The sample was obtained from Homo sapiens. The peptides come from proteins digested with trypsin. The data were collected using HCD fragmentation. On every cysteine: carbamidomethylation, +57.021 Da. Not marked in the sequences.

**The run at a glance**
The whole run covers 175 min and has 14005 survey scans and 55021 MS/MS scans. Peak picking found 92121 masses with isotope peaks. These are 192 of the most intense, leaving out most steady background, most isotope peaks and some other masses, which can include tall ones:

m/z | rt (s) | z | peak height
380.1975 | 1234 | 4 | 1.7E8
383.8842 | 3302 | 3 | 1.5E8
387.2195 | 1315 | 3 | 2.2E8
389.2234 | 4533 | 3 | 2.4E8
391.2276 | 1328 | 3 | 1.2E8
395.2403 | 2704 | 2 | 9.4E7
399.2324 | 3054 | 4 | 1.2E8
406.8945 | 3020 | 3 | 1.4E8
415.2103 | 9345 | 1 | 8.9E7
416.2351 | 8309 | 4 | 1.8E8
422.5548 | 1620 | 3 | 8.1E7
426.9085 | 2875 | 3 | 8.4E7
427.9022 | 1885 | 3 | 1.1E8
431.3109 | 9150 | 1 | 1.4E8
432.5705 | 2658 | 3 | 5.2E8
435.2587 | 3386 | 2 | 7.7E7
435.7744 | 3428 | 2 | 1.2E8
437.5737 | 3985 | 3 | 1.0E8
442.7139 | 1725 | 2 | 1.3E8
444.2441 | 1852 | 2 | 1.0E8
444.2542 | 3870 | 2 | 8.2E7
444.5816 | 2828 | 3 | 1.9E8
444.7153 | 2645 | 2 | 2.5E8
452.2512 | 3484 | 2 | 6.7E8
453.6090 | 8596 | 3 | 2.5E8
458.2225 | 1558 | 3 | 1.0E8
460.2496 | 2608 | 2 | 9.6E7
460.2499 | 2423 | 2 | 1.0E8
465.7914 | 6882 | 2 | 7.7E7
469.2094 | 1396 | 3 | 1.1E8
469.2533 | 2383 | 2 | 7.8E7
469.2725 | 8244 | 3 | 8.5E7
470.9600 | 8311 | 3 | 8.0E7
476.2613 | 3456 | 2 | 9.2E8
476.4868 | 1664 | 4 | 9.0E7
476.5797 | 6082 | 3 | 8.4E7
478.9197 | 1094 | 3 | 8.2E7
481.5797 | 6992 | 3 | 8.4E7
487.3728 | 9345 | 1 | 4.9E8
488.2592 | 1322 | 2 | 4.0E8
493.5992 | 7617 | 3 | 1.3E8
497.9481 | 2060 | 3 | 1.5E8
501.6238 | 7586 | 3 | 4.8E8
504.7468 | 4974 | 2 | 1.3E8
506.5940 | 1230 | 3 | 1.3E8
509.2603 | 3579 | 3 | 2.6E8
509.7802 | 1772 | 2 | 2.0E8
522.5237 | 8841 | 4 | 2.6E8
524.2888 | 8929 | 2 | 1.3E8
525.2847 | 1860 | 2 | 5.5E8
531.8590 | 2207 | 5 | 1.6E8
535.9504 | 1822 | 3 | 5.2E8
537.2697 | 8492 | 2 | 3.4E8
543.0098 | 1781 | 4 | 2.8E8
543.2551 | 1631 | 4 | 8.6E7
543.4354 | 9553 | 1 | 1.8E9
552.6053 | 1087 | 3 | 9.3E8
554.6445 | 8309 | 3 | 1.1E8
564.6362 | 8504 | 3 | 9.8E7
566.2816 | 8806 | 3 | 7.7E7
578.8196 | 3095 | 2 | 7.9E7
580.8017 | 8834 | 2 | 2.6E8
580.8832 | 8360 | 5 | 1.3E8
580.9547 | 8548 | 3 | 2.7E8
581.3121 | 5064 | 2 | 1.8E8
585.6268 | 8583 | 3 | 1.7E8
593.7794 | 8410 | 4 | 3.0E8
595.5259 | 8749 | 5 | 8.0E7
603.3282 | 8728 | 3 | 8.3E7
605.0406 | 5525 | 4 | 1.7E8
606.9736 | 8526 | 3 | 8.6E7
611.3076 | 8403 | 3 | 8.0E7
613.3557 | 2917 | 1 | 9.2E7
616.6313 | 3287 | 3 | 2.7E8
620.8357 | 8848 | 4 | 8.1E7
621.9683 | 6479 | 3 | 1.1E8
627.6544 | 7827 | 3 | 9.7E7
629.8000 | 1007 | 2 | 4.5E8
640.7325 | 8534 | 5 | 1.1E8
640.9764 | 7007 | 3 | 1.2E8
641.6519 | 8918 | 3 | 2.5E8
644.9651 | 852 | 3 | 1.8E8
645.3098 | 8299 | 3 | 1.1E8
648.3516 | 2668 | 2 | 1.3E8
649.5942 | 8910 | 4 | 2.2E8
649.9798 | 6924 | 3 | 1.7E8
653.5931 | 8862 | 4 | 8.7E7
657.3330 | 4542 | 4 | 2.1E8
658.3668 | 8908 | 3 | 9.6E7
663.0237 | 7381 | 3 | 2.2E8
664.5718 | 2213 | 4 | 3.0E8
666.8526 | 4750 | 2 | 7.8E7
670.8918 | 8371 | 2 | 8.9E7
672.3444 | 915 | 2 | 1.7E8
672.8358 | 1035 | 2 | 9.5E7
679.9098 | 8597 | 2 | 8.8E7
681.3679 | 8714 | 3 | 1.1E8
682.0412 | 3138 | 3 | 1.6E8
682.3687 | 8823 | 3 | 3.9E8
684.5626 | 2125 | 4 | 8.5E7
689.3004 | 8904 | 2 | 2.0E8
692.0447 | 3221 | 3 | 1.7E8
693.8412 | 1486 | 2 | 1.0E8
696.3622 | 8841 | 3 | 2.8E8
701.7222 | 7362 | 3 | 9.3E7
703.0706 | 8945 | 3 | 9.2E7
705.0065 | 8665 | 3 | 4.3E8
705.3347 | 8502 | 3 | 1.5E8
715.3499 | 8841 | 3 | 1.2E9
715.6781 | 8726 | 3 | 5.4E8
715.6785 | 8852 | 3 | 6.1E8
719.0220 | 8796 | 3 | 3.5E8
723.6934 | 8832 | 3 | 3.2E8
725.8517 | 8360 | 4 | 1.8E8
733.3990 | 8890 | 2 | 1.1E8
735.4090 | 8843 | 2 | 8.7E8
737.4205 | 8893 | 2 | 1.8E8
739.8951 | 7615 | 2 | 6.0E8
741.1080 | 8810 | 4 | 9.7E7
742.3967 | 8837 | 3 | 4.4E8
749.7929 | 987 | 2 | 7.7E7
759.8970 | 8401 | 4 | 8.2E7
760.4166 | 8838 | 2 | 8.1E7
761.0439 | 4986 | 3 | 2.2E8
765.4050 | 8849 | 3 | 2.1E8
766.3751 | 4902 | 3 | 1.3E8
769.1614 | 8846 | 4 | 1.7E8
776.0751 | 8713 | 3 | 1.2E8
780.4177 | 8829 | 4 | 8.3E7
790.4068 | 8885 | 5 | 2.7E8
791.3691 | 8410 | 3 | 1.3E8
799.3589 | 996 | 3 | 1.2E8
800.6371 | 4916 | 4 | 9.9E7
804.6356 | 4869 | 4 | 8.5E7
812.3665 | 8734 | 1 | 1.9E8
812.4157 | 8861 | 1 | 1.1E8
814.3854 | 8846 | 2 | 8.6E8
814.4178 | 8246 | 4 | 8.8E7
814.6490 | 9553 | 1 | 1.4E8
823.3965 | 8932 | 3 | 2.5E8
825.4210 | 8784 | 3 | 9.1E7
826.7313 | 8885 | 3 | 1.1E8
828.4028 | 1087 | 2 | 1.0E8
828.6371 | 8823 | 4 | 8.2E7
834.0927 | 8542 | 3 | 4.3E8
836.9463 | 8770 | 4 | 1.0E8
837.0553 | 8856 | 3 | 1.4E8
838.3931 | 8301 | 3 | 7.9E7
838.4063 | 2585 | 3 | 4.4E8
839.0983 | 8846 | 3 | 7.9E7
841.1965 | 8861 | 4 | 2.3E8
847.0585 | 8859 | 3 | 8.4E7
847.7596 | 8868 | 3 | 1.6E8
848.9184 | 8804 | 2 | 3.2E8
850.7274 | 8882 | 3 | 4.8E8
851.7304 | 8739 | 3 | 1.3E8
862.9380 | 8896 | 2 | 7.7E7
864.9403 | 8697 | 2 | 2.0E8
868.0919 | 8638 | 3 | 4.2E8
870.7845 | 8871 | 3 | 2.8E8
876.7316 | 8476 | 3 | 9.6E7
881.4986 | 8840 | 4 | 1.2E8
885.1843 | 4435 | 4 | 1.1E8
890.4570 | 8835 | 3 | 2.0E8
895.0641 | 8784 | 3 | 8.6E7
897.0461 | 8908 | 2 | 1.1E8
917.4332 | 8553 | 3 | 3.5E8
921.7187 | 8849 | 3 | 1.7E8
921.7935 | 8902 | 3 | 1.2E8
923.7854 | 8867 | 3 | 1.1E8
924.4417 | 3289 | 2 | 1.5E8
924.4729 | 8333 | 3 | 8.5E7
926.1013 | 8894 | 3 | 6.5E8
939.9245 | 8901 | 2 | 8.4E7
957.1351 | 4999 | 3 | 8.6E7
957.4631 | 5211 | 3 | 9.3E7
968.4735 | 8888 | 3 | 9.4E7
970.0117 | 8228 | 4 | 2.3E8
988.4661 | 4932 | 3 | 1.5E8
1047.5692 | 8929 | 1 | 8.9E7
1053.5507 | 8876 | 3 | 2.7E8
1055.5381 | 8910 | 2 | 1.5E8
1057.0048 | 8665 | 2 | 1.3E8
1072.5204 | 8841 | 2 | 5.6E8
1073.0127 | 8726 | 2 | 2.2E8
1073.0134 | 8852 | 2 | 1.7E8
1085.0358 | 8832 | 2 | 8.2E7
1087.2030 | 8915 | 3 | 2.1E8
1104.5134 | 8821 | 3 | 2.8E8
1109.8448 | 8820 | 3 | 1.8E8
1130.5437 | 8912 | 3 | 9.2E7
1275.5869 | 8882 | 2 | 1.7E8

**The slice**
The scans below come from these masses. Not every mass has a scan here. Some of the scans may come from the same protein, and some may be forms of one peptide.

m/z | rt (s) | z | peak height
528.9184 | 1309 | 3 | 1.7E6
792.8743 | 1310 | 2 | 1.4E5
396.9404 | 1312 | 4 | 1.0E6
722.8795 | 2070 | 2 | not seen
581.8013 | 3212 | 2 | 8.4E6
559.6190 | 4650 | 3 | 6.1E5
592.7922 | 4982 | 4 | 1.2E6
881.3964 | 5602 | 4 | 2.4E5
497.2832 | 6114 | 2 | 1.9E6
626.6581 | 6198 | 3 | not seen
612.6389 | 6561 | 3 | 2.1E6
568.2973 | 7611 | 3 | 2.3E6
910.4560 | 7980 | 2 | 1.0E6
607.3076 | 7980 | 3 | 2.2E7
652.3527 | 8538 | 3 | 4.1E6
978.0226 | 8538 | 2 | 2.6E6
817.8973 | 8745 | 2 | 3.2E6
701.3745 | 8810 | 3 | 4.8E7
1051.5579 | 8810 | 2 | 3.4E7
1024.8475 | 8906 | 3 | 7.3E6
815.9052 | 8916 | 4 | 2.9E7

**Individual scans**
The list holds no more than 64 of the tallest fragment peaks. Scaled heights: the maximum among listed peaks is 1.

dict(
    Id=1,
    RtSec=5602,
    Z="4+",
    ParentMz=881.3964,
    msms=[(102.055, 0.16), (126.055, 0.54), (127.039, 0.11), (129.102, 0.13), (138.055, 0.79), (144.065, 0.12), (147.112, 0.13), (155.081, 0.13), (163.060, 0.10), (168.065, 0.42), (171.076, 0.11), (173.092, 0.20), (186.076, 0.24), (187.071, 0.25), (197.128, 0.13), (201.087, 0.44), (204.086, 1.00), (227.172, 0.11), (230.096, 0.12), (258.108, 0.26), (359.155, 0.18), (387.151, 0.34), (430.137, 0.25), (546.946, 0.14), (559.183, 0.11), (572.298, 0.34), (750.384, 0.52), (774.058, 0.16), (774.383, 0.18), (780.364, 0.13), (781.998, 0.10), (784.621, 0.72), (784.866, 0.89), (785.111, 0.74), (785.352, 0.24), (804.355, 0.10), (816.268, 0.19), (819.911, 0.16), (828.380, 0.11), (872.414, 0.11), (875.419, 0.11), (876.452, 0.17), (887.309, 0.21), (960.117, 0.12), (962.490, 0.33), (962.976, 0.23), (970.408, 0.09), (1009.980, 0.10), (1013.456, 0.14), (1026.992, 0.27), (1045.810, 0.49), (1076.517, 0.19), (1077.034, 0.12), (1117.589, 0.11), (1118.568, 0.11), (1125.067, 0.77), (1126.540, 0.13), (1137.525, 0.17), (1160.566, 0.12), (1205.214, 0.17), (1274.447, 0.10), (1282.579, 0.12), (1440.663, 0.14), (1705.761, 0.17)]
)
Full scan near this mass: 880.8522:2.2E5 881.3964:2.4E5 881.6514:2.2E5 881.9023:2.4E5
Sequence: AEGEPCGDEGAEAPVEGDIHYQRGSGAPLPPSGSK via the M+1 peak, probability 0.90
Source protein: Vesicular inhibitory amino acid transporter (SLC32A1, Q9H598)
Fragment matches:
| m/z | ion |
|---|---|
| 147.112 | y1 |
| 572.298 | y6 |
| 819.911 | y16^2+ |
| 546.946 | y16^3+ |
| 876.452 | y17^2+ |
| 962.490 | y19^2+ |
| 1026.992 | y20^2+ |
| 1076.517 | y21^2+ |
| 1125.067 | y22^2+ |
| 750.384 | y22^3+ |
| 1160.566 | y23^2+ |
| 774.058 | y23^3+ |
| 960.117 | y29^3+ |
| 1013.456 | y30^3+ |
| 1045.810 | y31^3+ |
| 201.087 | b2 |
| 258.108 | b3 |
| 387.151 | b4 |
| 816.268 | b8 |
| 129.102 | y1-H2O |
| 173.092 | a2 |
| 359.155 | a4 |
| 430.137 | int PCGD |
| 102.055 | immonium E |

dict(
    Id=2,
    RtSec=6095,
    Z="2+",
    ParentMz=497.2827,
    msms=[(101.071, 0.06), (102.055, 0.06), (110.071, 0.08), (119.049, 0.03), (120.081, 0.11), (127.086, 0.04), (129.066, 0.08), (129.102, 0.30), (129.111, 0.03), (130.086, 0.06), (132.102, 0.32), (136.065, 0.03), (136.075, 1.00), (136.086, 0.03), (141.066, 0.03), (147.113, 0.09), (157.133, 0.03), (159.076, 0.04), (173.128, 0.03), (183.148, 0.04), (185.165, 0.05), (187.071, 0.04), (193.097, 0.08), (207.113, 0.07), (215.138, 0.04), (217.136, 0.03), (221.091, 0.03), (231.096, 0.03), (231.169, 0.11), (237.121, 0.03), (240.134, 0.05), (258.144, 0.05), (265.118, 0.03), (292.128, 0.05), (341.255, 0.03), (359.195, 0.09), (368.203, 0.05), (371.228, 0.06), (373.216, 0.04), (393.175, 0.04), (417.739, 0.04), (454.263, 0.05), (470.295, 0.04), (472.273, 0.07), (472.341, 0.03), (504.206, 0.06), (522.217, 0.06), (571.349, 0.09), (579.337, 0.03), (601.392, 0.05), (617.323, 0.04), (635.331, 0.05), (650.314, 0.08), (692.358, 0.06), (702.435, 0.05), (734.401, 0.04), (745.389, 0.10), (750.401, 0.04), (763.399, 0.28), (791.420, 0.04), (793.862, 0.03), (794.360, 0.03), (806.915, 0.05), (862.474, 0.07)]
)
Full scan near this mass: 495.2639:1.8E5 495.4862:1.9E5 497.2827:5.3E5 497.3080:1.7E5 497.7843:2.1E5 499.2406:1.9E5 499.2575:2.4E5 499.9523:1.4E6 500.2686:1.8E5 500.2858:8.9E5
Sequence: AGYTEKIVI, probability 0.99
Source protein: Gamma-enolase (ENO2, P09104)
Fragment matches:
| m/z | ion |
|---|---|
| 132.102 | y1 |
| 231.169 | y2 |
| 472.341 | y4 |
| 601.392 | y5 |
| 702.435 | y6 |
| 129.066 | b2 |
| 292.128 | b3 |
| 393.175 | b4 |
| 522.217 | b5 |
| 650.314 | b6 |
| 763.399 | b7 |
| 862.474 | b8 |
| 504.206 | b5-H2O |
| 745.389 | b7-H2O |
| 101.071 | a2 |
| 193.097 | int GY-CO |
| 221.091 | int GY |
| 231.096 | int TE |
| 237.121 | int YT-CO |
| 240.134 | int EK-H2O |
| 258.144 | int EK |
| 265.118 | int YT |
| 341.255 | int KIV |
| 359.195 | int TEK |
| 371.228 | int EKI |
| 470.295 | int EKIV |
| 472.273 | int TEKI |
| 102.055 | immonium E |
| 136.075 | immonium Y |

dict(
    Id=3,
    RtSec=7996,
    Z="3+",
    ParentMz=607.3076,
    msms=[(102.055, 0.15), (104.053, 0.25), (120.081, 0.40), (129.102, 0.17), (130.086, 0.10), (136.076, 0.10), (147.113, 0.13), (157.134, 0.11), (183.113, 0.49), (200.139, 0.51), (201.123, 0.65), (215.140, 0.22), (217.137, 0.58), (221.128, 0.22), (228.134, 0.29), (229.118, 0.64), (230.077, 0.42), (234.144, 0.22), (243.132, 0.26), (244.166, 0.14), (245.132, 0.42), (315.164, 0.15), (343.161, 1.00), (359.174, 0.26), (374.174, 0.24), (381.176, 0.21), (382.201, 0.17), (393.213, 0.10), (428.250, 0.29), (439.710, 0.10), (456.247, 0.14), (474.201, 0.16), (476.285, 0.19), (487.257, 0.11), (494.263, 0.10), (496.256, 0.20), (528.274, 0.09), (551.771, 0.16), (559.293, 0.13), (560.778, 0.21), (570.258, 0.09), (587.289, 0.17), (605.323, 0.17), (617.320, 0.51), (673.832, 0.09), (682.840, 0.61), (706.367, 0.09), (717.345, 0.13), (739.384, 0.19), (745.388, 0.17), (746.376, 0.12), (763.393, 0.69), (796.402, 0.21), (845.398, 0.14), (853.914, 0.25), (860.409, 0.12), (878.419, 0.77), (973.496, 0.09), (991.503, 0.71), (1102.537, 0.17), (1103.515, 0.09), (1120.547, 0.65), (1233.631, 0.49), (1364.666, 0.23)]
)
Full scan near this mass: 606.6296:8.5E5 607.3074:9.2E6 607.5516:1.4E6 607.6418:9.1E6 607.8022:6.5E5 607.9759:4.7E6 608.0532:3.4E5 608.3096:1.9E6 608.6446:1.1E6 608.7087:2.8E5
Sequence: LDNLMLELDGTENKSK, probability 0.99
Source protein: Gamma-enolase (ENO2, P09104)
Fragment matches:
| m/z | ion |
|---|---|
| 147.113 | y1 |
| 234.144 | y2 |
| 476.285 | y4 |
| 605.323 | y5 |
| 706.367 | y6 |
| 763.393 | y7 |
| 382.201 | y7^2+ |
| 878.419 | y8 |
| 439.710 | y8^2+ |
| 991.503 | y9 |
| 496.256 | y9^2+ |
| 1120.547 | y10 |
| 560.778 | y10^2+ |
| 1233.631 | y11 |
| 617.320 | y11^2+ |
| 1364.666 | y12 |
| 682.840 | y12^2+ |
| 739.384 | y13^2+ |
| 796.402 | y14^2+ |
| 853.914 | y15^2+ |
| 229.118 | b2 |
| 343.161 | b3 |
| 456.247 | b4 |
| 587.289 | b5 |
| 129.102 | y1-H2O |
| 130.086 | y1-NH3 |
| 745.388 | y7-H2O |
| 860.409 | y8-H2O |
| 973.496 | y9-H2O |
| 1102.537 | y10-H2O |
| 1103.515 | y10-NH3 |
| 551.771 | y10-H2O^2+ |
| 673.832 | y12-H2O^2+ |
| 845.398 | y15-NH3^2+ |
| 570.258 | b5-NH3 |
| 201.123 | a2 |
| 315.164 | a3 |
| 428.250 | a4 |
| 559.293 | a5 |
| 200.139 | int NL-CO |
| 215.140 | int LE-CO |
| 217.137 | int LM-CO |
| 228.134 | int NL |
| 230.077 | int DN |
| 243.132 | int LE |
| 245.132 | int LM |
| 359.174 | int NLM |
| 374.174 | int MLE |
| 474.201 | int DNLM |
| 487.257 | int LMLE |
| 102.055 | immonium E |
| 104.053 | immonium M |

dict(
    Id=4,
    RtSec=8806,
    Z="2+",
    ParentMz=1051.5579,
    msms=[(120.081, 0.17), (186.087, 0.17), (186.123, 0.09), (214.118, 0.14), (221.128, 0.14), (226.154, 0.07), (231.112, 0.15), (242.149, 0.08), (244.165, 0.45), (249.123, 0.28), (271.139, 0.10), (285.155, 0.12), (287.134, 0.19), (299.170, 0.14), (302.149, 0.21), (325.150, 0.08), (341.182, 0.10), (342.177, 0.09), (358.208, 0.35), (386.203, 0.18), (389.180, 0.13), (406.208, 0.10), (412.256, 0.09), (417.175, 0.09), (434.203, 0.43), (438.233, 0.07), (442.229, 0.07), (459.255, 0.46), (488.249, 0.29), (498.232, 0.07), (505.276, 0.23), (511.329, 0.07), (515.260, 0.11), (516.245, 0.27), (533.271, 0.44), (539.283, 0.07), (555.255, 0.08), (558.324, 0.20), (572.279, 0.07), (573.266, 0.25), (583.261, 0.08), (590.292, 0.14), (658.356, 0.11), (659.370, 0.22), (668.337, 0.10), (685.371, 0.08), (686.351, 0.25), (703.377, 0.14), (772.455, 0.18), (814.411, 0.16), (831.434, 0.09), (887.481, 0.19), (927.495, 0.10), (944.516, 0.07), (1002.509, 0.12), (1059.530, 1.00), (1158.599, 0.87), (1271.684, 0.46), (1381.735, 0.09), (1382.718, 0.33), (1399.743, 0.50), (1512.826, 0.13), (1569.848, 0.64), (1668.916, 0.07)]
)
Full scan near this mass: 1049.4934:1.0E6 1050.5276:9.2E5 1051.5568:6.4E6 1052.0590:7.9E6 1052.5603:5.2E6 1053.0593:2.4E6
Sequence: FTANVGIQIVGDDLTVTNPK, probability 0.99
Source protein: Gamma-enolase (ENO2, P09104)
Fragment matches:
| m/z | ion |
|---|---|
| 244.165 | y2 |
| 358.208 | y3 |
| 459.255 | y4 |
| 558.324 | y5 |
| 659.370 | y6 |
| 772.455 | y7 |
| 887.481 | y8 |
| 1002.509 | y9 |
| 1059.530 | y10 |
| 1158.599 | y11 |
| 1271.684 | y12 |
| 1399.743 | y13 |
| 1512.826 | y14 |
| 1569.848 | y15 |
| 1668.916 | y16 |
| 927.495 | y18^2+ |
| 249.123 | b2 |
| 434.203 | b4 |
| 533.271 | b5 |
| 590.292 | b6 |
| 703.377 | b7 |
| 831.434 | b8 |
| 944.516 | b9 |
| 226.154 | y2-H2O |
| 341.182 | y3-NH3 |
| 442.229 | y4-NH3 |
| 1381.735 | y13-H2O |
| 1382.718 | y13-NH3 |
| 231.112 | b2-H2O |
| 302.149 | b3-H2O |
| 417.175 | b4-NH3 |
| 515.260 | b5-H2O |
| 516.245 | b5-NH3 |
| 572.279 | b6-H2O |
| 573.266 | b6-NH3 |
| 685.371 | b7-H2O |
| 686.351 | b7-NH3 |
| 814.411 | b8-NH3 |
| 221.128 | a2 |
| 406.208 | a4 |
| 505.276 | a5 |
| 186.087 | int AN |
| 186.123 | int NV-CO |
| 214.118 | int NV |
| 242.149 | int IQ |
| 271.139 | int NVG |
| 285.155 | int ANV |
| 287.134 | int TAN |
| 299.170 | int GIQ |
| 342.177 | int ANVG |
| 386.203 | int TANV |
| 412.256 | int GIQI |
| 120.081 | immonium F |

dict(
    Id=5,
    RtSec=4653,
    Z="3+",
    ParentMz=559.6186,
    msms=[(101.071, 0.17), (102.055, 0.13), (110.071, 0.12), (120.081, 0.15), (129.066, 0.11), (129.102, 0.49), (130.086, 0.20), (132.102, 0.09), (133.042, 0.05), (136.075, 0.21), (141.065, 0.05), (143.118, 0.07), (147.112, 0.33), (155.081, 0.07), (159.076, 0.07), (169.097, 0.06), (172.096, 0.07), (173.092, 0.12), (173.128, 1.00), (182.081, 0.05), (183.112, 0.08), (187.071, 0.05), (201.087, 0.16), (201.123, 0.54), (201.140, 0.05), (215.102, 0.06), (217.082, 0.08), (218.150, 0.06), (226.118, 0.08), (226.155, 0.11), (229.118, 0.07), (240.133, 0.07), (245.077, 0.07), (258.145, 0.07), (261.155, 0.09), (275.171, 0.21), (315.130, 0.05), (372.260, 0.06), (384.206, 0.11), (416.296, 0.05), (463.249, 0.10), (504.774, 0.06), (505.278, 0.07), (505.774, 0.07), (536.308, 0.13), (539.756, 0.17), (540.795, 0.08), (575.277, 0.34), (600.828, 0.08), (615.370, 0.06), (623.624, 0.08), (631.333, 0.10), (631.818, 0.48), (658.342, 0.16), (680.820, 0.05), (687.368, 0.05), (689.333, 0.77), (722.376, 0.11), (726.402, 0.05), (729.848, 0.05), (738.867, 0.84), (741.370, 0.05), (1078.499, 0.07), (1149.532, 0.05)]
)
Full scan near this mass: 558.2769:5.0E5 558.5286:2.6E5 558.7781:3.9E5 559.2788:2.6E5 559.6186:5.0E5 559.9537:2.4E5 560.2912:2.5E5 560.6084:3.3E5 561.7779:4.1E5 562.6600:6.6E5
Sequence: SLVDLAGSERADSTGAK, probability 0.99
Source protein: Kinesin-like protein KIF1A (KIF1A, Q12756) (or a close relative)
Fragment matches:
| m/z | ion |
|---|---|
| 147.112 | y1 |
| 218.150 | y2 |
| 275.171 | y3 |
| 463.249 | y5 |
| 1078.499 | y11 |
| 539.756 | y11^2+ |
| 575.277 | y12^2+ |
| 631.818 | y13^2+ |
| 689.333 | y14^2+ |
| 738.867 | y15^2+ |
| 201.123 | b2 |
| 129.102 | y1-H2O |
| 130.086 | y1-NH3 |
| 258.145 | y3-NH3 |
| 680.820 | y14-NH3^2+ |
| 183.112 | b2-H2O |
| 173.128 | a2 |
| 101.071 | int AG-CO |
| 129.066 | int AG |
| 141.065 | int TG-H2O |
| 159.076 | int TG |
| 187.071 | int AD |
| 215.102 | int VD |
| 217.082 | int SE |
| 229.118 | int DL |
| 102.055 | immonium E |

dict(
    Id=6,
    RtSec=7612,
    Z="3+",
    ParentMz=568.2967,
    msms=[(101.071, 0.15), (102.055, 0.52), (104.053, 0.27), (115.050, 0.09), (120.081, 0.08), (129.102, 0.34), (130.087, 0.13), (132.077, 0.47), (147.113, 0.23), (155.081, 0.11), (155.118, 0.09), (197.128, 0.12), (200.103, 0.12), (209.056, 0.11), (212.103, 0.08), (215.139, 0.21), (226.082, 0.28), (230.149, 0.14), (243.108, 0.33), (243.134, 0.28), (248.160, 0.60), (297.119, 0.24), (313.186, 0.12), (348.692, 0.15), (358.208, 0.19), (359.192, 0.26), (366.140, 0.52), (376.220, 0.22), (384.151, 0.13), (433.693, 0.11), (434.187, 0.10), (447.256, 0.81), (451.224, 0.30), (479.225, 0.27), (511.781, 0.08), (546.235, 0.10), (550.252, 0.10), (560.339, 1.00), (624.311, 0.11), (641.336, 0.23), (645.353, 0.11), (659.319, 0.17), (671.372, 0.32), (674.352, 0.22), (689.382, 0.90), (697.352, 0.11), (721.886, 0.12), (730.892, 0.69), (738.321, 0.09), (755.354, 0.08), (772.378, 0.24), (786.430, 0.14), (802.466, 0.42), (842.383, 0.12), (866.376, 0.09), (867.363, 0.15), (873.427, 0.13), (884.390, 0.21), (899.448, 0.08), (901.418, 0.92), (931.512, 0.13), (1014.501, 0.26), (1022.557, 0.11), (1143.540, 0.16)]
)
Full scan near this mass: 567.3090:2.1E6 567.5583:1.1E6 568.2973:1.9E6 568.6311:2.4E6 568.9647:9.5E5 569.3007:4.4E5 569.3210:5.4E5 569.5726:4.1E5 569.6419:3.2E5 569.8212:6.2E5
Sequence: NQLREMELELAQTK, probability 0.99
Source protein: Rab GTPase-activating protein 1 (RABGAP1, Q9Y3P9)
Fragment matches:
| m/z | ion |
|---|---|
| 147.113 | y1 |
| 248.160 | y2 |
| 376.220 | y3 |
| 447.256 | y4 |
| 560.339 | y5 |
| 689.382 | y6 |
| 802.466 | y7 |
| 931.512 | y8 |
| 674.352 | y11^2+ |
| 730.892 | y12^2+ |
| 243.108 | b2 |
| 641.336 | b5 |
| 772.378 | b6 |
| 901.418 | b7 |
| 1014.501 | b8 |
| 1143.540 | b9 |
| 129.102 | y1-H2O |
| 130.087 | y1-NH3 |
| 230.149 | y2-H2O |
| 358.208 | y3-H2O |
| 359.192 | y3-NH3 |
| 671.372 | y6-H2O |
| 721.886 | y12-H2O^2+ |
| 226.082 | b2-NH3 |
| 624.311 | b5-NH3 |
| 755.354 | b6-NH3 |
| 884.390 | b7-NH3 |
| 873.427 | a7 |
| 200.103 | int AQ |
| 215.139 | int EL-CO |
| 243.134 | int EL |
| 313.186 | int LAQ |
| 546.235 | int REME |
| 101.071 | immonium Q |
| 102.055 | immonium E |
| 104.053 | immonium M |

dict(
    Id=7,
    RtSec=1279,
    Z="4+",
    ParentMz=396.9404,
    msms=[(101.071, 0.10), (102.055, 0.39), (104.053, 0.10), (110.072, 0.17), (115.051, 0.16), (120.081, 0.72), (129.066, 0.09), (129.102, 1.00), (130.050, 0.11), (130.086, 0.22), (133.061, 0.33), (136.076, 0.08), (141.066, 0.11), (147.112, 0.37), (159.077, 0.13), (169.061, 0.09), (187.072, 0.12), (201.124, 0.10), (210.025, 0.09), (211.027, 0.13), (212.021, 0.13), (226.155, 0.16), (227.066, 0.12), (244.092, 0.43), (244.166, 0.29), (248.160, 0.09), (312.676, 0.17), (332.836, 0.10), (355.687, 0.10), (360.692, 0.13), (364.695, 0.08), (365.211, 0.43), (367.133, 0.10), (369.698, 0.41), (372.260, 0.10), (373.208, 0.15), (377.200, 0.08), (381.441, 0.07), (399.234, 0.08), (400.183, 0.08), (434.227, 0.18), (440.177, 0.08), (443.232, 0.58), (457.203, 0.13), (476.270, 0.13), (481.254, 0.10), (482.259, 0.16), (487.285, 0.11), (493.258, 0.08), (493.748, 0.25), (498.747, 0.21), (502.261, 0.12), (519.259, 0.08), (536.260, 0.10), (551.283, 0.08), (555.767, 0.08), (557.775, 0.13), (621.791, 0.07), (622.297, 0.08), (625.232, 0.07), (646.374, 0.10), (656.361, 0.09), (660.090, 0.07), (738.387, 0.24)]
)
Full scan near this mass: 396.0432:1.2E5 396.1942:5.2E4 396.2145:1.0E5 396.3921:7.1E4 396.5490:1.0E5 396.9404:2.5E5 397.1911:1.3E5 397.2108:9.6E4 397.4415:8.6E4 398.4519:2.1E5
Sequence: DQVGGGGEFGGHDKPK, probability 0.99
Source protein: Vesicular inhibitory amino acid transporter (SLC32A1, Q9H598)
Fragment matches:
| m/z | ion |
|---|---|
| 147.112 | y1 |
| 244.166 | y2 |
| 372.260 | y3 |
| 487.285 | y4 |
| 312.676 | y5^2+ |
| 738.387 | y7 |
| 369.698 | y7^2+ |
| 443.232 | y8^2+ |
| 536.260 | y10^2+ |
| 621.791 | y13^2+ |
| 244.092 | b2 |
| 400.183 | b4 |
| 457.203 | b5 |
| 129.102 | y1-H2O |
| 130.086 | y1-NH3 |
| 226.155 | y2-H2O |
| 360.692 | y7-H2O^2+ |
| 434.227 | y8-H2O^2+ |
| 498.747 | y9-H2O^2+ |
| 555.767 | y11-H2O^2+ |
| 227.066 | b2-NH3 |
| 440.177 | b5-NH3 |
| 115.051 | int GG |
| 159.077 | int GE-CO |
| 169.061 | int GE-H2O |
| 187.072 | int GE |
| 367.133 | int GGHD |
| 101.071 | immonium Q |
| 102.055 | immonium E |
| 110.072 | immonium H |
| 120.081 | immonium F |
| 622.297 | y13^2+ M+1 |

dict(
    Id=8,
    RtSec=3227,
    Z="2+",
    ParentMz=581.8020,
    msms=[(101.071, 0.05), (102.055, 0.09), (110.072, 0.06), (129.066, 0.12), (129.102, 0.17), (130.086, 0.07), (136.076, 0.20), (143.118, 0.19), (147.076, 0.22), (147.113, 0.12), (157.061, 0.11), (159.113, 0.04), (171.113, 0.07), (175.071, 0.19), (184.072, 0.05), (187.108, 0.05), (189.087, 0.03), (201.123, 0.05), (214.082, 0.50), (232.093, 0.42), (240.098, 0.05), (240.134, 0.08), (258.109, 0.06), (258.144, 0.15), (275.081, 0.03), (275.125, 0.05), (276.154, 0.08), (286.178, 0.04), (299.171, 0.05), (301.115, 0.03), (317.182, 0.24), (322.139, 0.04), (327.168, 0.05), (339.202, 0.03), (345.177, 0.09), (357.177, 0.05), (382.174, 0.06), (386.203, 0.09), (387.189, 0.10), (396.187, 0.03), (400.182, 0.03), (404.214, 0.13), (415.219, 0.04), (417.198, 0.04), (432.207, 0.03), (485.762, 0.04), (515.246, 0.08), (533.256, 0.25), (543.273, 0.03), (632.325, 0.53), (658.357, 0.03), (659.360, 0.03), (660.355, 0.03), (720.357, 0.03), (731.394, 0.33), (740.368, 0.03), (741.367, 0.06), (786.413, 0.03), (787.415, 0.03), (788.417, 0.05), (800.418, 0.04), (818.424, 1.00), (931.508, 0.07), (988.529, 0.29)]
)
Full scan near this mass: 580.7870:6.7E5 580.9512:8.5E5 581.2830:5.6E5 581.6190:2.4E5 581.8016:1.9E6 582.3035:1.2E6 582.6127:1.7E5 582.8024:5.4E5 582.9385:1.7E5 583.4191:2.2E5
Sequence: SSGLSVVEQEK, probability 0.99
Source protein: Gamma-enolase (ENO2, P09104)
Fragment matches:
| m/z | ion |
|---|---|
| 147.113 | y1 |
| 276.154 | y2 |
| 404.214 | y3 |
| 533.256 | y4 |
| 632.325 | y5 |
| 731.394 | y6 |
| 818.424 | y7 |
| 931.508 | y8 |
| 988.529 | y9 |
| 175.071 | b2 |
| 232.093 | b3 |
| 345.177 | b4 |
| 432.207 | b5 |
| 129.102 | y1-H2O |
| 130.086 | y1-NH3 |
| 258.144 | y2-H2O |
| 386.203 | y3-H2O |
| 387.189 | y3-NH3 |
| 515.246 | y4-H2O |
| 800.418 | y7-H2O |
| 485.762 | y9-H2O^2+ |
| 157.061 | b2-H2O |
| 214.082 | b3-H2O |
| 327.168 | b4-H2O |
| 147.076 | a2 |
| 317.182 | a4 |
| 143.118 | int GL-CO |
| 159.113 | int SV-CO |
| 171.113 | int GL |
| 187.108 | int SV |
| 201.123 | int LS |
| 240.098 | int EQ-H2O |
| 258.109 | int EQ |
| 286.178 | int SVV |
| 357.177 | int VEQ |
| 415.219 | int SVVE |
| 101.071 | immonium Q |
| 102.055 | immonium E |

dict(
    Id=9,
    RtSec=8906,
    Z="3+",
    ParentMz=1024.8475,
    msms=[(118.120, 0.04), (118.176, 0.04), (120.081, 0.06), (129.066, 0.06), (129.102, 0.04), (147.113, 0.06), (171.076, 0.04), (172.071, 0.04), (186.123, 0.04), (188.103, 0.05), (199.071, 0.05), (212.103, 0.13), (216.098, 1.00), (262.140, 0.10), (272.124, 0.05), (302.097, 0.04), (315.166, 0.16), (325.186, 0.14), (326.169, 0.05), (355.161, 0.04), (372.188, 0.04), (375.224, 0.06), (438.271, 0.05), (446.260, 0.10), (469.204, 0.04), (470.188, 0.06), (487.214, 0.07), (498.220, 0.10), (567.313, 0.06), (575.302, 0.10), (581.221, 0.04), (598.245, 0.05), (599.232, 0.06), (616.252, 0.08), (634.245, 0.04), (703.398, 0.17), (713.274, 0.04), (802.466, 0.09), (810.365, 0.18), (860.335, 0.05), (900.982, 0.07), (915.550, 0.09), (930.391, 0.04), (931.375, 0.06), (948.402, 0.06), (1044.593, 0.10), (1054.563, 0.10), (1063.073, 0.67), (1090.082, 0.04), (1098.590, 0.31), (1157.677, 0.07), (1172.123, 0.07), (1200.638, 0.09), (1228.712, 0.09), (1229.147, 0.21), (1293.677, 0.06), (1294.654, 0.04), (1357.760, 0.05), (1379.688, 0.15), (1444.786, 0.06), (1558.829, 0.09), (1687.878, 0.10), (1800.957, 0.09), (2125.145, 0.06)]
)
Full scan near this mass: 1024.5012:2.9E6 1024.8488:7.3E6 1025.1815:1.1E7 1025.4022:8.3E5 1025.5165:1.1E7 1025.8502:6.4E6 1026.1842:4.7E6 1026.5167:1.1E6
Sequence: TNVGDEGGFAPNILENSEALELVKEAIDK, probability 0.99
Source protein: Gamma-enolase (ENO2, P09104)
Fragment matches:
| m/z | ion |
|---|---|
| 147.113 | y1 |
| 262.140 | y2 |
| 375.224 | y3 |
| 446.260 | y4 |
| 575.302 | y5 |
| 703.398 | y6 |
| 802.466 | y7 |
| 915.550 | y8 |
| 1044.593 | y9 |
| 1157.677 | y10 |
| 1228.712 | y11 |
| 1357.760 | y12 |
| 1444.786 | y13 |
| 1558.829 | y14 |
| 1687.878 | y15 |
| 1800.957 | y16 |
| 900.982 | y16^2+ |
| 2125.145 | y19 |
| 1063.073 | y19^2+ |
| 1098.590 | y20^2+ |
| 1172.123 | y21^2+ |
| 1200.638 | y22^2+ |
| 1229.147 | y23^2+ |
| 1293.677 | y24^2+ |
| 1379.688 | y26^2+ |
| 216.098 | b2 |
| 315.166 | b3 |
| 372.188 | b4 |
| 487.214 | b5 |
| 616.252 | b6 |
| 948.402 | b10 |
| 129.102 | y1-H2O |
| 1054.563 | y19-NH3^2+ |
| 1090.082 | y20-NH3^2+ |
| 199.071 | b2-NH3 |
| 355.161 | b4-NH3 |
| 469.204 | b5-H2O |
| 470.188 | b5-NH3 |
| 598.245 | b6-H2O |
| 599.232 | b6-NH3 |
| 713.274 | b8-NH3 |
| 860.335 | b9-NH3 |
| 930.391 | b10-H2O |
| 931.375 | b10-NH3 |
| 188.103 | a2 |
| 212.103 | int PN |
| 272.124 | int VGD |
| 302.097 | int GDE |
| 325.186 | int PNI |
| 438.271 | int PNIL |
| 567.313 | int PNILE |
| 120.081 | immonium F |

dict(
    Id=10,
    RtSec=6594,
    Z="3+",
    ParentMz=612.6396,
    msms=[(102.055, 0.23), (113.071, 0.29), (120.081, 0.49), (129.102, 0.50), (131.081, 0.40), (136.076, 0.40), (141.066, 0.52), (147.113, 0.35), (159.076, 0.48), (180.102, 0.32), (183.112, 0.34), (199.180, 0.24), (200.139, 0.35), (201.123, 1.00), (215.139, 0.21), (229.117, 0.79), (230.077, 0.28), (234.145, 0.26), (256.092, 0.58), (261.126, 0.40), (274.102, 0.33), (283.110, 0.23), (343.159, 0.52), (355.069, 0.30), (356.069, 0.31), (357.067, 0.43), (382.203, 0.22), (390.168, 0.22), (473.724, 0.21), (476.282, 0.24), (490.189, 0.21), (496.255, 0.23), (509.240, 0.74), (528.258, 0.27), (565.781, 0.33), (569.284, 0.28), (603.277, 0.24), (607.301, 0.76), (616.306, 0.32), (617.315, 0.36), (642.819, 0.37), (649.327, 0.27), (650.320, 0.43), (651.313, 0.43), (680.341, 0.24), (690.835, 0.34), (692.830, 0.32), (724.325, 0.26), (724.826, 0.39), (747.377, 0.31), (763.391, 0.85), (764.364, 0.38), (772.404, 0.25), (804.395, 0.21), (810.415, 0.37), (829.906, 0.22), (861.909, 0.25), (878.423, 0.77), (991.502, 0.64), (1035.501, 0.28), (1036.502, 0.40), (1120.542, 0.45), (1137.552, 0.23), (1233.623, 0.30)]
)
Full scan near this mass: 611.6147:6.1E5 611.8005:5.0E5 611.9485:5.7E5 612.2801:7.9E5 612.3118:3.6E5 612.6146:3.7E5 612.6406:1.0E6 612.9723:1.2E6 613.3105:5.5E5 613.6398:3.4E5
Compared with scan 3, this peptide measures about 16.00 Da heavier. Recurring here: scan 3's y7, y7^2+, y8, y9, y9^2+, y10, y11 and y11^2+. Moved by the same mass, divided by the ion's charge: scan 3's b5 to 603.277, y12^2+ to 690.835, y13^2+ to 747.377, y14^2+ to 804.395, y15^2+ to 861.909.
Sequence: LDNLM(ox)LELDGTENKSK, probability 0.99
Source protein: Gamma-enolase (ENO2, P09104)
Fragment matches:
| m/z | ion |
|---|---|
| 147.113 | y1 |
| 234.145 | y2 |
| 476.282 | y4 |
| 763.391 | y7 |
| 382.203 | y7^2+ |
| 878.423 | y8 |
| 991.502 | y9 |
| 496.255 | y9^2+ |
| 1120.542 | y10 |
| 1233.623 | y11 |
| 617.315 | y11^2+ |
| 690.835 | y12^2+ |
| 747.377 | y13^2+ |
| 804.395 | y14^2+ |
| 861.909 | y15^2+ |
| 229.117 | b2 |
| 343.159 | b3 |
| 603.277 | b5 |
| 129.102 | y1-H2O |
| 772.404 | y14-CH4SO^2+ |
| 201.123 | a2 |
| 256.092 | int DGT-H2O |
| 274.102 | int DGT |
| 390.168 | int M(ox)LE |
| 102.055 | immonium E |

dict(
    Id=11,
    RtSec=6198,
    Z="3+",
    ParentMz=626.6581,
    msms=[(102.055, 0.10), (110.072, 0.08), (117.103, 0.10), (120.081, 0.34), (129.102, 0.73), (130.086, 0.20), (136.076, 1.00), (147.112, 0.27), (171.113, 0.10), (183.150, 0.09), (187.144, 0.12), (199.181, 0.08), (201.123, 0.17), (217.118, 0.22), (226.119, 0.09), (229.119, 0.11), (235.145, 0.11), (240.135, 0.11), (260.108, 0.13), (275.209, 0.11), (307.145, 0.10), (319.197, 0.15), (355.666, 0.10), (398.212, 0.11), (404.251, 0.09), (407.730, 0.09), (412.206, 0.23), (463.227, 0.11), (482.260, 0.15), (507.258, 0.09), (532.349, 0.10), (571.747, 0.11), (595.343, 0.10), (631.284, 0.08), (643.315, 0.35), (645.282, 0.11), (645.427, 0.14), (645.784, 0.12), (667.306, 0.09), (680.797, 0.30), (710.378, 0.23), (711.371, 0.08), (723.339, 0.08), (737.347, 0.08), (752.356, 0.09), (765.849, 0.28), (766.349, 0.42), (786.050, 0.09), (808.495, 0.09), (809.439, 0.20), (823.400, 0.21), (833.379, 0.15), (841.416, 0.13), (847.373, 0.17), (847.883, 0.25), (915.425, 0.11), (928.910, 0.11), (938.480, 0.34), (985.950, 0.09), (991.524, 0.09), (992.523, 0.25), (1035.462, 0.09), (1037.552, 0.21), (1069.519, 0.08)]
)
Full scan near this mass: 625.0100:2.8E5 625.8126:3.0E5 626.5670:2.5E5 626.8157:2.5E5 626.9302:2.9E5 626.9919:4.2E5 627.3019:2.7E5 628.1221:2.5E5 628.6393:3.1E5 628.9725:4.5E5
Sequence: LDSRGNPTVEVDLYTAK, probability 0.99
Source protein: Gamma-enolase (ENO2, P09104)
Fragment matches:
| m/z | ion |
|---|---|
| 147.112 | y1 |
| 319.197 | y3 |
| 482.260 | y4 |
| 595.343 | y5 |
| 809.439 | y7 |
| 938.480 | y8 |
| 1037.552 | y9 |
| 229.119 | b2 |
| 643.315 | b6 |
| 841.416 | b8 |
| 1069.519 | b10 |
| 129.102 | y1-H2O |
| 130.086 | y1-NH3 |
| 723.339 | b7-NH3 |
| 823.400 | b8-H2O |
| 412.206 | b8-H2O^2+ |
| 201.123 | a2 |
| 102.055 | immonium E |
| 136.076 | immonium Y |

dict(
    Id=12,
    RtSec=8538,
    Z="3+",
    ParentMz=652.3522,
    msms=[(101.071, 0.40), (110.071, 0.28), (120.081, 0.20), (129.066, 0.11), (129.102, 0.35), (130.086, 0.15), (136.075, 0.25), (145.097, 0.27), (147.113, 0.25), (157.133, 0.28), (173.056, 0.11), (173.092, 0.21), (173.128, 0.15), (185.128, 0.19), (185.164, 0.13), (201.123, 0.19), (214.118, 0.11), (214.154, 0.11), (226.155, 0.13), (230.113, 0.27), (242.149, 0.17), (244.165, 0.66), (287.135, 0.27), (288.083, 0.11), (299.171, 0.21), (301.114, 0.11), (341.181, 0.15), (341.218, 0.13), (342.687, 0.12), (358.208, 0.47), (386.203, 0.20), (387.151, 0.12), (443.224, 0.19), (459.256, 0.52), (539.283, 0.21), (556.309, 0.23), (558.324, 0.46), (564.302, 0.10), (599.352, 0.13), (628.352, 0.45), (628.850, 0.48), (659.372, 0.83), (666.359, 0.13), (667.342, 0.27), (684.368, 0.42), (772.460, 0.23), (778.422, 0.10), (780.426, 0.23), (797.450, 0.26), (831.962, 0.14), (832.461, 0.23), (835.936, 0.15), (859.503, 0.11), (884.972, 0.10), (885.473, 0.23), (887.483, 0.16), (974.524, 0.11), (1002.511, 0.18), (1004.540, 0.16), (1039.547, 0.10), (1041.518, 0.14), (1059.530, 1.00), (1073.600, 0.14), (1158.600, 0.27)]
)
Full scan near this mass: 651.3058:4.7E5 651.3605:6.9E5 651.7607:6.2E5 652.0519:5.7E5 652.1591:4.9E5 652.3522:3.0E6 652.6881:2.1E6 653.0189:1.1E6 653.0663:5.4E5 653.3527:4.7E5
Relative to scan 4, the neutral mass is about 147.07 Da lighter. Recurring here: that scan's y4, y5, y6, y7, y8, y9, y10 and y11. Moved by the same mass: scan 4's b4 to 287.135 (b3 here), b5 to 386.203 (b4 here), b6 to 443.224 (b5 here), b7 to 556.309 (b6 here), b8 to 684.368 (b7 here).
Sequence: TANVGIQIVGDDLTVTNPK, probability 0.99
Source protein: Gamma-enolase (ENO2, P09104)
Fragment matches:
| m/z | ion |
|---|---|
| 147.113 | y1 |
| 244.165 | y2 |
| 358.208 | y3 |
| 459.256 | y4 |
| 558.324 | y5 |
| 659.372 | y6 |
| 772.460 | y7 |
| 887.483 | y8 |
| 1002.511 | y9 |
| 1059.530 | y10 |
| 1158.600 | y11 |
| 173.092 | b2 |
| 287.135 | b3 |
| 386.203 | b4 |
| 443.224 | b5 |
| 556.309 | b6 |
| 684.368 | b7 |
| 797.450 | b8 |
| 129.102 | y1-H2O |
| 130.086 | y1-NH3 |
| 226.155 | y2-H2O |
| 341.181 | y3-NH3 |
| 1041.518 | y10-H2O |
| 539.283 | b6-NH3 |
| 666.359 | b7-H2O |
| 667.342 | b7-NH3 |
| 780.426 | b8-NH3 |
| 145.097 | a2 |
| 173.056 | int GD |
| 173.128 | int TV-CO |
| 201.123 | int TV |
| 214.118 | int NV |
| 214.154 | int IQ-CO |
| 242.149 | int IQ |
| 288.083 | int GDD |
| 299.171 | int GIQ |
| 341.218 | int QIV |
| 387.151 | int VGDD |
| 101.071 | immonium Q |

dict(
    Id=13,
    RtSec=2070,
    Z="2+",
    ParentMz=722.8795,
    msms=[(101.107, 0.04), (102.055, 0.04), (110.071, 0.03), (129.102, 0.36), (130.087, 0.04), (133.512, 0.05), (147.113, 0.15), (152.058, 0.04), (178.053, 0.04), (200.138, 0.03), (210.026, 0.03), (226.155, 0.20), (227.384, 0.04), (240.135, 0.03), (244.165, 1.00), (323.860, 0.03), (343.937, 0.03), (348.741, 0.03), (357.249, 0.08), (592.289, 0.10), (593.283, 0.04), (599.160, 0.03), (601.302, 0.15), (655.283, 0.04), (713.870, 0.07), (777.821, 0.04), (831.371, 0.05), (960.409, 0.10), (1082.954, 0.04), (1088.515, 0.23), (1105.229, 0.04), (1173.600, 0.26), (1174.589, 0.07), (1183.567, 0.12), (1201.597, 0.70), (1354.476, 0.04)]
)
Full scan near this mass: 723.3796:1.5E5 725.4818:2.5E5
Sequence: ASSWNREEKIPK, probability 0.90
Source protein: Neuronal-specific septin-3 (SEPTIN3, Q9UH03)
Fragment matches:
| m/z | ion |
|---|---|
| 147.113 | y1 |
| 244.165 | y2 |
| 357.249 | y3 |
| 831.371 | b7 |
| 960.409 | b8 |
| 1088.515 | b9 |
| 1201.597 | b10 |
| 601.302 | b10^2+ |
| 129.102 | y1-H2O |
| 130.087 | y1-NH3 |
| 226.155 | y2-H2O |
| 592.289 | b10-H2O^2+ |
| 1173.600 | a10 |
| 713.870 | precursor-H2O^2+ |
| 101.107 | immonium K |
| 102.055 | immonium E |

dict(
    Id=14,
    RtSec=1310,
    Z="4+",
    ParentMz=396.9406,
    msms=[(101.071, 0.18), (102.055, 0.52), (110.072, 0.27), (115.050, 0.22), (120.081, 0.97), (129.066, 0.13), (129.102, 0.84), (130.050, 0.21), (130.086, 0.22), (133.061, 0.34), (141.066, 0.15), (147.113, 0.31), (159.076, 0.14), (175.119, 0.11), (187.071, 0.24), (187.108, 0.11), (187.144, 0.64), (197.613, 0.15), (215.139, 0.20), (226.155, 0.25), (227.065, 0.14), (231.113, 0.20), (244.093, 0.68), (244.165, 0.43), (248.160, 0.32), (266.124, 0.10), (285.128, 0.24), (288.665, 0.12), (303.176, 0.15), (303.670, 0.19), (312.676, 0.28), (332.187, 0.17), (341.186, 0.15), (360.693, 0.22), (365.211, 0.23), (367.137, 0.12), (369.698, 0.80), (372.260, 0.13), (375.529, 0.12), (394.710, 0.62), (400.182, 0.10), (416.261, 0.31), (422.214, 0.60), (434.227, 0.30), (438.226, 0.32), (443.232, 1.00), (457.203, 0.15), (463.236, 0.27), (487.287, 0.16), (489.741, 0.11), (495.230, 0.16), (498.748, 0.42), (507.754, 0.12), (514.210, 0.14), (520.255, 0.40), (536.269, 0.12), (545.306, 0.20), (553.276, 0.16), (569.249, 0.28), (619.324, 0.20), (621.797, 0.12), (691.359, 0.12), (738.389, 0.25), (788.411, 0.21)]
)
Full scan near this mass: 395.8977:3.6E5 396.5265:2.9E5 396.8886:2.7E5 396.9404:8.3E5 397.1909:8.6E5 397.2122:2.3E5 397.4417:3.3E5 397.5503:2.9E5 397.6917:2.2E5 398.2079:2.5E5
Same precursor as scan 7. The peaks in common include scan 7's y3, y4, y5^2+, y7, y7^2+, y8^2+, y10^2+ and y13^2+.
Sequence: DQVGGGGEFGGHDKPK, probability 0.99
Source protein: Vesicular inhibitory amino acid transporter (SLC32A1, Q9H598)
Fragment matches:
| m/z | ion |
|---|---|
| 147.113 | y1 |
| 244.165 | y2 |
| 372.260 | y3 |
| 487.287 | y4 |
| 312.676 | y5^2+ |
| 341.186 | y6^2+ |
| 738.389 | y7 |
| 369.698 | y7^2+ |
| 443.232 | y8^2+ |
| 507.754 | y9^2+ |
| 536.269 | y10^2+ |
| 621.797 | y13^2+ |
| 244.093 | b2 |
| 400.182 | b4 |
| 457.203 | b5 |
| 129.102 | y1-H2O |
| 130.086 | y1-NH3 |
| 226.155 | y2-H2O |
| 303.670 | y5-H2O^2+ |
| 360.693 | y7-H2O^2+ |
| 434.227 | y8-H2O^2+ |
| 498.748 | y9-H2O^2+ |
| 227.065 | b2-NH3 |
| 115.050 | int GG |
| 159.076 | int GE-CO |
| 187.071 | int GE |
| 367.137 | int GGHD |
| 101.071 | immonium Q |
| 102.055 | immonium E |
| 110.072 | immonium H |
| 120.081 | immonium F |

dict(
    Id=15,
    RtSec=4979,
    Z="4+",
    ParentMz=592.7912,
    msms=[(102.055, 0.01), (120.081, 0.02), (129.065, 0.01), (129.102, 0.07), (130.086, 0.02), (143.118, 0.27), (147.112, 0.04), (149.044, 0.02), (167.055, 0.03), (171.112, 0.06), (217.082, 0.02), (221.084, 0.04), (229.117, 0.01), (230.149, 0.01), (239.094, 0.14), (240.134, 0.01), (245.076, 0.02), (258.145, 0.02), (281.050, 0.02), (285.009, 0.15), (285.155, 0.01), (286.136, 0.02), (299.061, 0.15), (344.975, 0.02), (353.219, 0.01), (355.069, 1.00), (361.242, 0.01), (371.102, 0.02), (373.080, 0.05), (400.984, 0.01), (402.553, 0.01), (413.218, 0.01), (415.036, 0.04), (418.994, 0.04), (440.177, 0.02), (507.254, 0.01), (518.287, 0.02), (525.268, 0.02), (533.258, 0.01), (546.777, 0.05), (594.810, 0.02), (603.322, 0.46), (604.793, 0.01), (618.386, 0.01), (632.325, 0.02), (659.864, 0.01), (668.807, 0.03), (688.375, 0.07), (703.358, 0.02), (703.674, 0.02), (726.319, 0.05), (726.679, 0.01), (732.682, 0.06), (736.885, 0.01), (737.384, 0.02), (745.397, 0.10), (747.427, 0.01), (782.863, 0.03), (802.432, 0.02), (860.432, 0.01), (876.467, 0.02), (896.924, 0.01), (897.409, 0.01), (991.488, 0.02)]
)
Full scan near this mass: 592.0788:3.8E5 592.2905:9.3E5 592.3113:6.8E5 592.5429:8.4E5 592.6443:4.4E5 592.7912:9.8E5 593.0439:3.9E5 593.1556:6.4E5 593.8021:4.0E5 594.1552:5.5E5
Sequence: GISSTKEVLDEDTDEEKETLK via the M+2 peak, probability 0.99
Source protein: Rab GTPase-activating protein 1 (RABGAP1, Q9Y3P9)
Fragment matches:
| m/z | ion |
|---|---|
| 147.112 | y1 |
| 361.242 | y3 |
| 618.386 | y5 |
| 747.427 | y6 |
| 876.467 | y7 |
| 991.488 | y8 |
| 546.777 | y9^2+ |
| 668.807 | y11^2+ |
| 726.319 | y12^2+ |
| 782.863 | y13^2+ |
| 896.924 | y15^2+ |
| 703.674 | y18^3+ |
| 732.682 | y19^3+ |
| 171.112 | b2 |
| 258.145 | b3 |
| 703.358 | b7 |
| 802.432 | b8 |
| 129.102 | y1-H2O |
| 130.086 | y1-NH3 |
| 240.134 | b3-H2O |
| 507.254 | b10-NH3^2+ |
| 143.118 | a2 |
| 230.149 | a3 |
| 102.055 | immonium E |

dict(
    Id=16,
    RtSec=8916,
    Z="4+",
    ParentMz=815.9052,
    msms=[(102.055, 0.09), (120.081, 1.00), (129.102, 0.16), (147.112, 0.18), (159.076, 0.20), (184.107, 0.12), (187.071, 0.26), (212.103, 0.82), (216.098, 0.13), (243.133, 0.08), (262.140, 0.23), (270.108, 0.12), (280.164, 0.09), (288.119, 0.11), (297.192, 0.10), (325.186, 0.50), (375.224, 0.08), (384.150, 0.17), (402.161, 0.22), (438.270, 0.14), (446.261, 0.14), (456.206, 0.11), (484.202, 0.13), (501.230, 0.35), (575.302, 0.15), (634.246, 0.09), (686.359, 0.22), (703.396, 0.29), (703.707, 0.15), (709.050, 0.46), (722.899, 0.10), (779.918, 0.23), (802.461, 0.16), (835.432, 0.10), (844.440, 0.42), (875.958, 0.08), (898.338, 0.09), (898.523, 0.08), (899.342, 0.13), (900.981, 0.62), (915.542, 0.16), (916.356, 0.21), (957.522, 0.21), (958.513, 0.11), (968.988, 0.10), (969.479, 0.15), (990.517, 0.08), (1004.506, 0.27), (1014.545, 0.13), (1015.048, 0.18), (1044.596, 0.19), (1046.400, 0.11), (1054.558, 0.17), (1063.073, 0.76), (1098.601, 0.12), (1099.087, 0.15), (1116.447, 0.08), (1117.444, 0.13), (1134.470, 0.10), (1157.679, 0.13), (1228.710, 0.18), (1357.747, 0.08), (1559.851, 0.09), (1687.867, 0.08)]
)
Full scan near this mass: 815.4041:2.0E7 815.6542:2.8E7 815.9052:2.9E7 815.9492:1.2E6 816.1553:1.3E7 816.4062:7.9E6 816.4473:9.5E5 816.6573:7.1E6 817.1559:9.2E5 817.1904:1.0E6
Sequence: DATNVGDEGGFAPNILENSEALELVKEAIDK via the M+2 peak, probability 0.99
Source protein: Gamma-enolase (ENO2, P09104)
Fragment matches:
| m/z | ion |
|---|---|
| 147.112 | y1 |
| 262.140 | y2 |
| 375.224 | y3 |
| 446.261 | y4 |
| 575.302 | y5 |
| 703.396 | y6 |
| 802.461 | y7 |
| 915.542 | y8 |
| 1044.596 | y9 |
| 1157.679 | y10 |
| 1228.710 | y11 |
| 1357.747 | y12 |
| 722.899 | y13^2+ |
| 779.918 | y14^2+ |
| 1687.867 | y15 |
| 844.440 | y15^2+ |
| 900.981 | y16^2+ |
| 957.522 | y17^2+ |
| 1014.545 | y18^2+ |
| 1063.073 | y19^2+ |
| 709.050 | y19^3+ |
| 1098.601 | y20^2+ |
| 187.071 | b2 |
| 288.119 | b3 |
| 402.161 | b4 |
| 501.230 | b5 |
| 916.356 | b10 |
| 1134.470 | b12 |
| 129.102 | y1-H2O |
| 898.523 | y8-NH3 |
| 835.432 | y15-H2O^2+ |
| 1054.558 | y19-NH3^2+ |
| 270.108 | b3-H2O |
| 384.150 | b4-H2O |
| 484.202 | b5-NH3 |
| 899.342 | b10-NH3 |
| 1046.400 | b11-NH3 |
| 1116.447 | b12-H2O |
| 1117.444 | b12-NH3 |
| 159.076 | a2 |
| 184.107 | int PN-CO |
| 212.103 | int PN |
| 216.098 | int TN |
| 243.133 | int LE |
| 325.186 | int PNI |
| 438.270 | int PNIL |
| 102.055 | immonium E |
| 120.081 | immonium F |
| 1015.048 | y18^2+ M+1 |

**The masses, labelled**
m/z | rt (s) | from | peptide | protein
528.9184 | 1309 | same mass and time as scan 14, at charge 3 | DQVGGGGEFGGHDKPK | SLC32A1
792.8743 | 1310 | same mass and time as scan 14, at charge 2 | DQVGGGGEFGGHDKPK | SLC32A1
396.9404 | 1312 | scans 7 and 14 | DQVGGGGEFGGHDKPK | SLC32A1
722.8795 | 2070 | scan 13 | ASSWNREEKIPK | SEPTIN3
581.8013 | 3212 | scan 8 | SSGLSVVEQEK | ENO2
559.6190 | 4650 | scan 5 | SLVDLAGSERADSTGAK | KIF1A (or a close relative)
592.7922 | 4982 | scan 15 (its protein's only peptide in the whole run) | GISSTKEVLDEDTDEEKETLK via the M+2 peak | RABGAP1 (rests on one peptide)
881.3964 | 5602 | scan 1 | AEGEPCGDEGAEAPVEGDIHYQRGSGAPLPPSGSK via the M+1 peak | SLC32A1
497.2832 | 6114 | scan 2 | AGYTEKIVI | ENO2
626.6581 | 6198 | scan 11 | LDSRGNPTVEVDLYTAK | ENO2
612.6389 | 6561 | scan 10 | LDNLM(ox)LELDGTENKSK | ENO2
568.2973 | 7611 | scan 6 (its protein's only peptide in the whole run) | NQLREMELELAQTK | RABGAP1 (rests on one peptide)
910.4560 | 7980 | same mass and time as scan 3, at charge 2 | LDNLMLELDGTENKSK | ENO2
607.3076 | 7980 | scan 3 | LDNLMLELDGTENKSK | ENO2
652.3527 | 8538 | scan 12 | TANVGIQIVGDDLTVTNPK | ENO2
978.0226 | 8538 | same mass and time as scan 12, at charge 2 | TANVGIQIVGDDLTVTNPK | ENO2
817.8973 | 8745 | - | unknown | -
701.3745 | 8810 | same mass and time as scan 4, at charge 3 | FTANVGIQIVGDDLTVTNPK | ENO2
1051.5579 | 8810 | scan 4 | FTANVGIQIVGDDLTVTNPK | ENO2
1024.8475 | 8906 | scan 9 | TNVGDEGGFAPNILENSEALELVKEAIDK | ENO2
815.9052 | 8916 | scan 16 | DATNVGDEGGFAPNILENSEALELVKEAIDK via the M+2 peak | ENO2

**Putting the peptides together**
- Scans 1, 7 and 14: 2 peptides of Vesicular inhibitory amino acid transporter (SLC32A1, Q9H598). These scans cover residues 65-115 of its 525 residues.
- Scans 2, 3, 4, 8, 9, 10, 11, 12 and 16: 8 peptides of Gamma-enolase (ENO2, P09104). These scans cover residues 12-28, 79-105, 203-242 and 307-326 of its 434 residues.
- Scans 6 and 15: 2 peptides of Rab GTPase-activating protein 1 (RABGAP1, Q9Y3P9). These scans cover residues 984-1018 of its 1069 residues.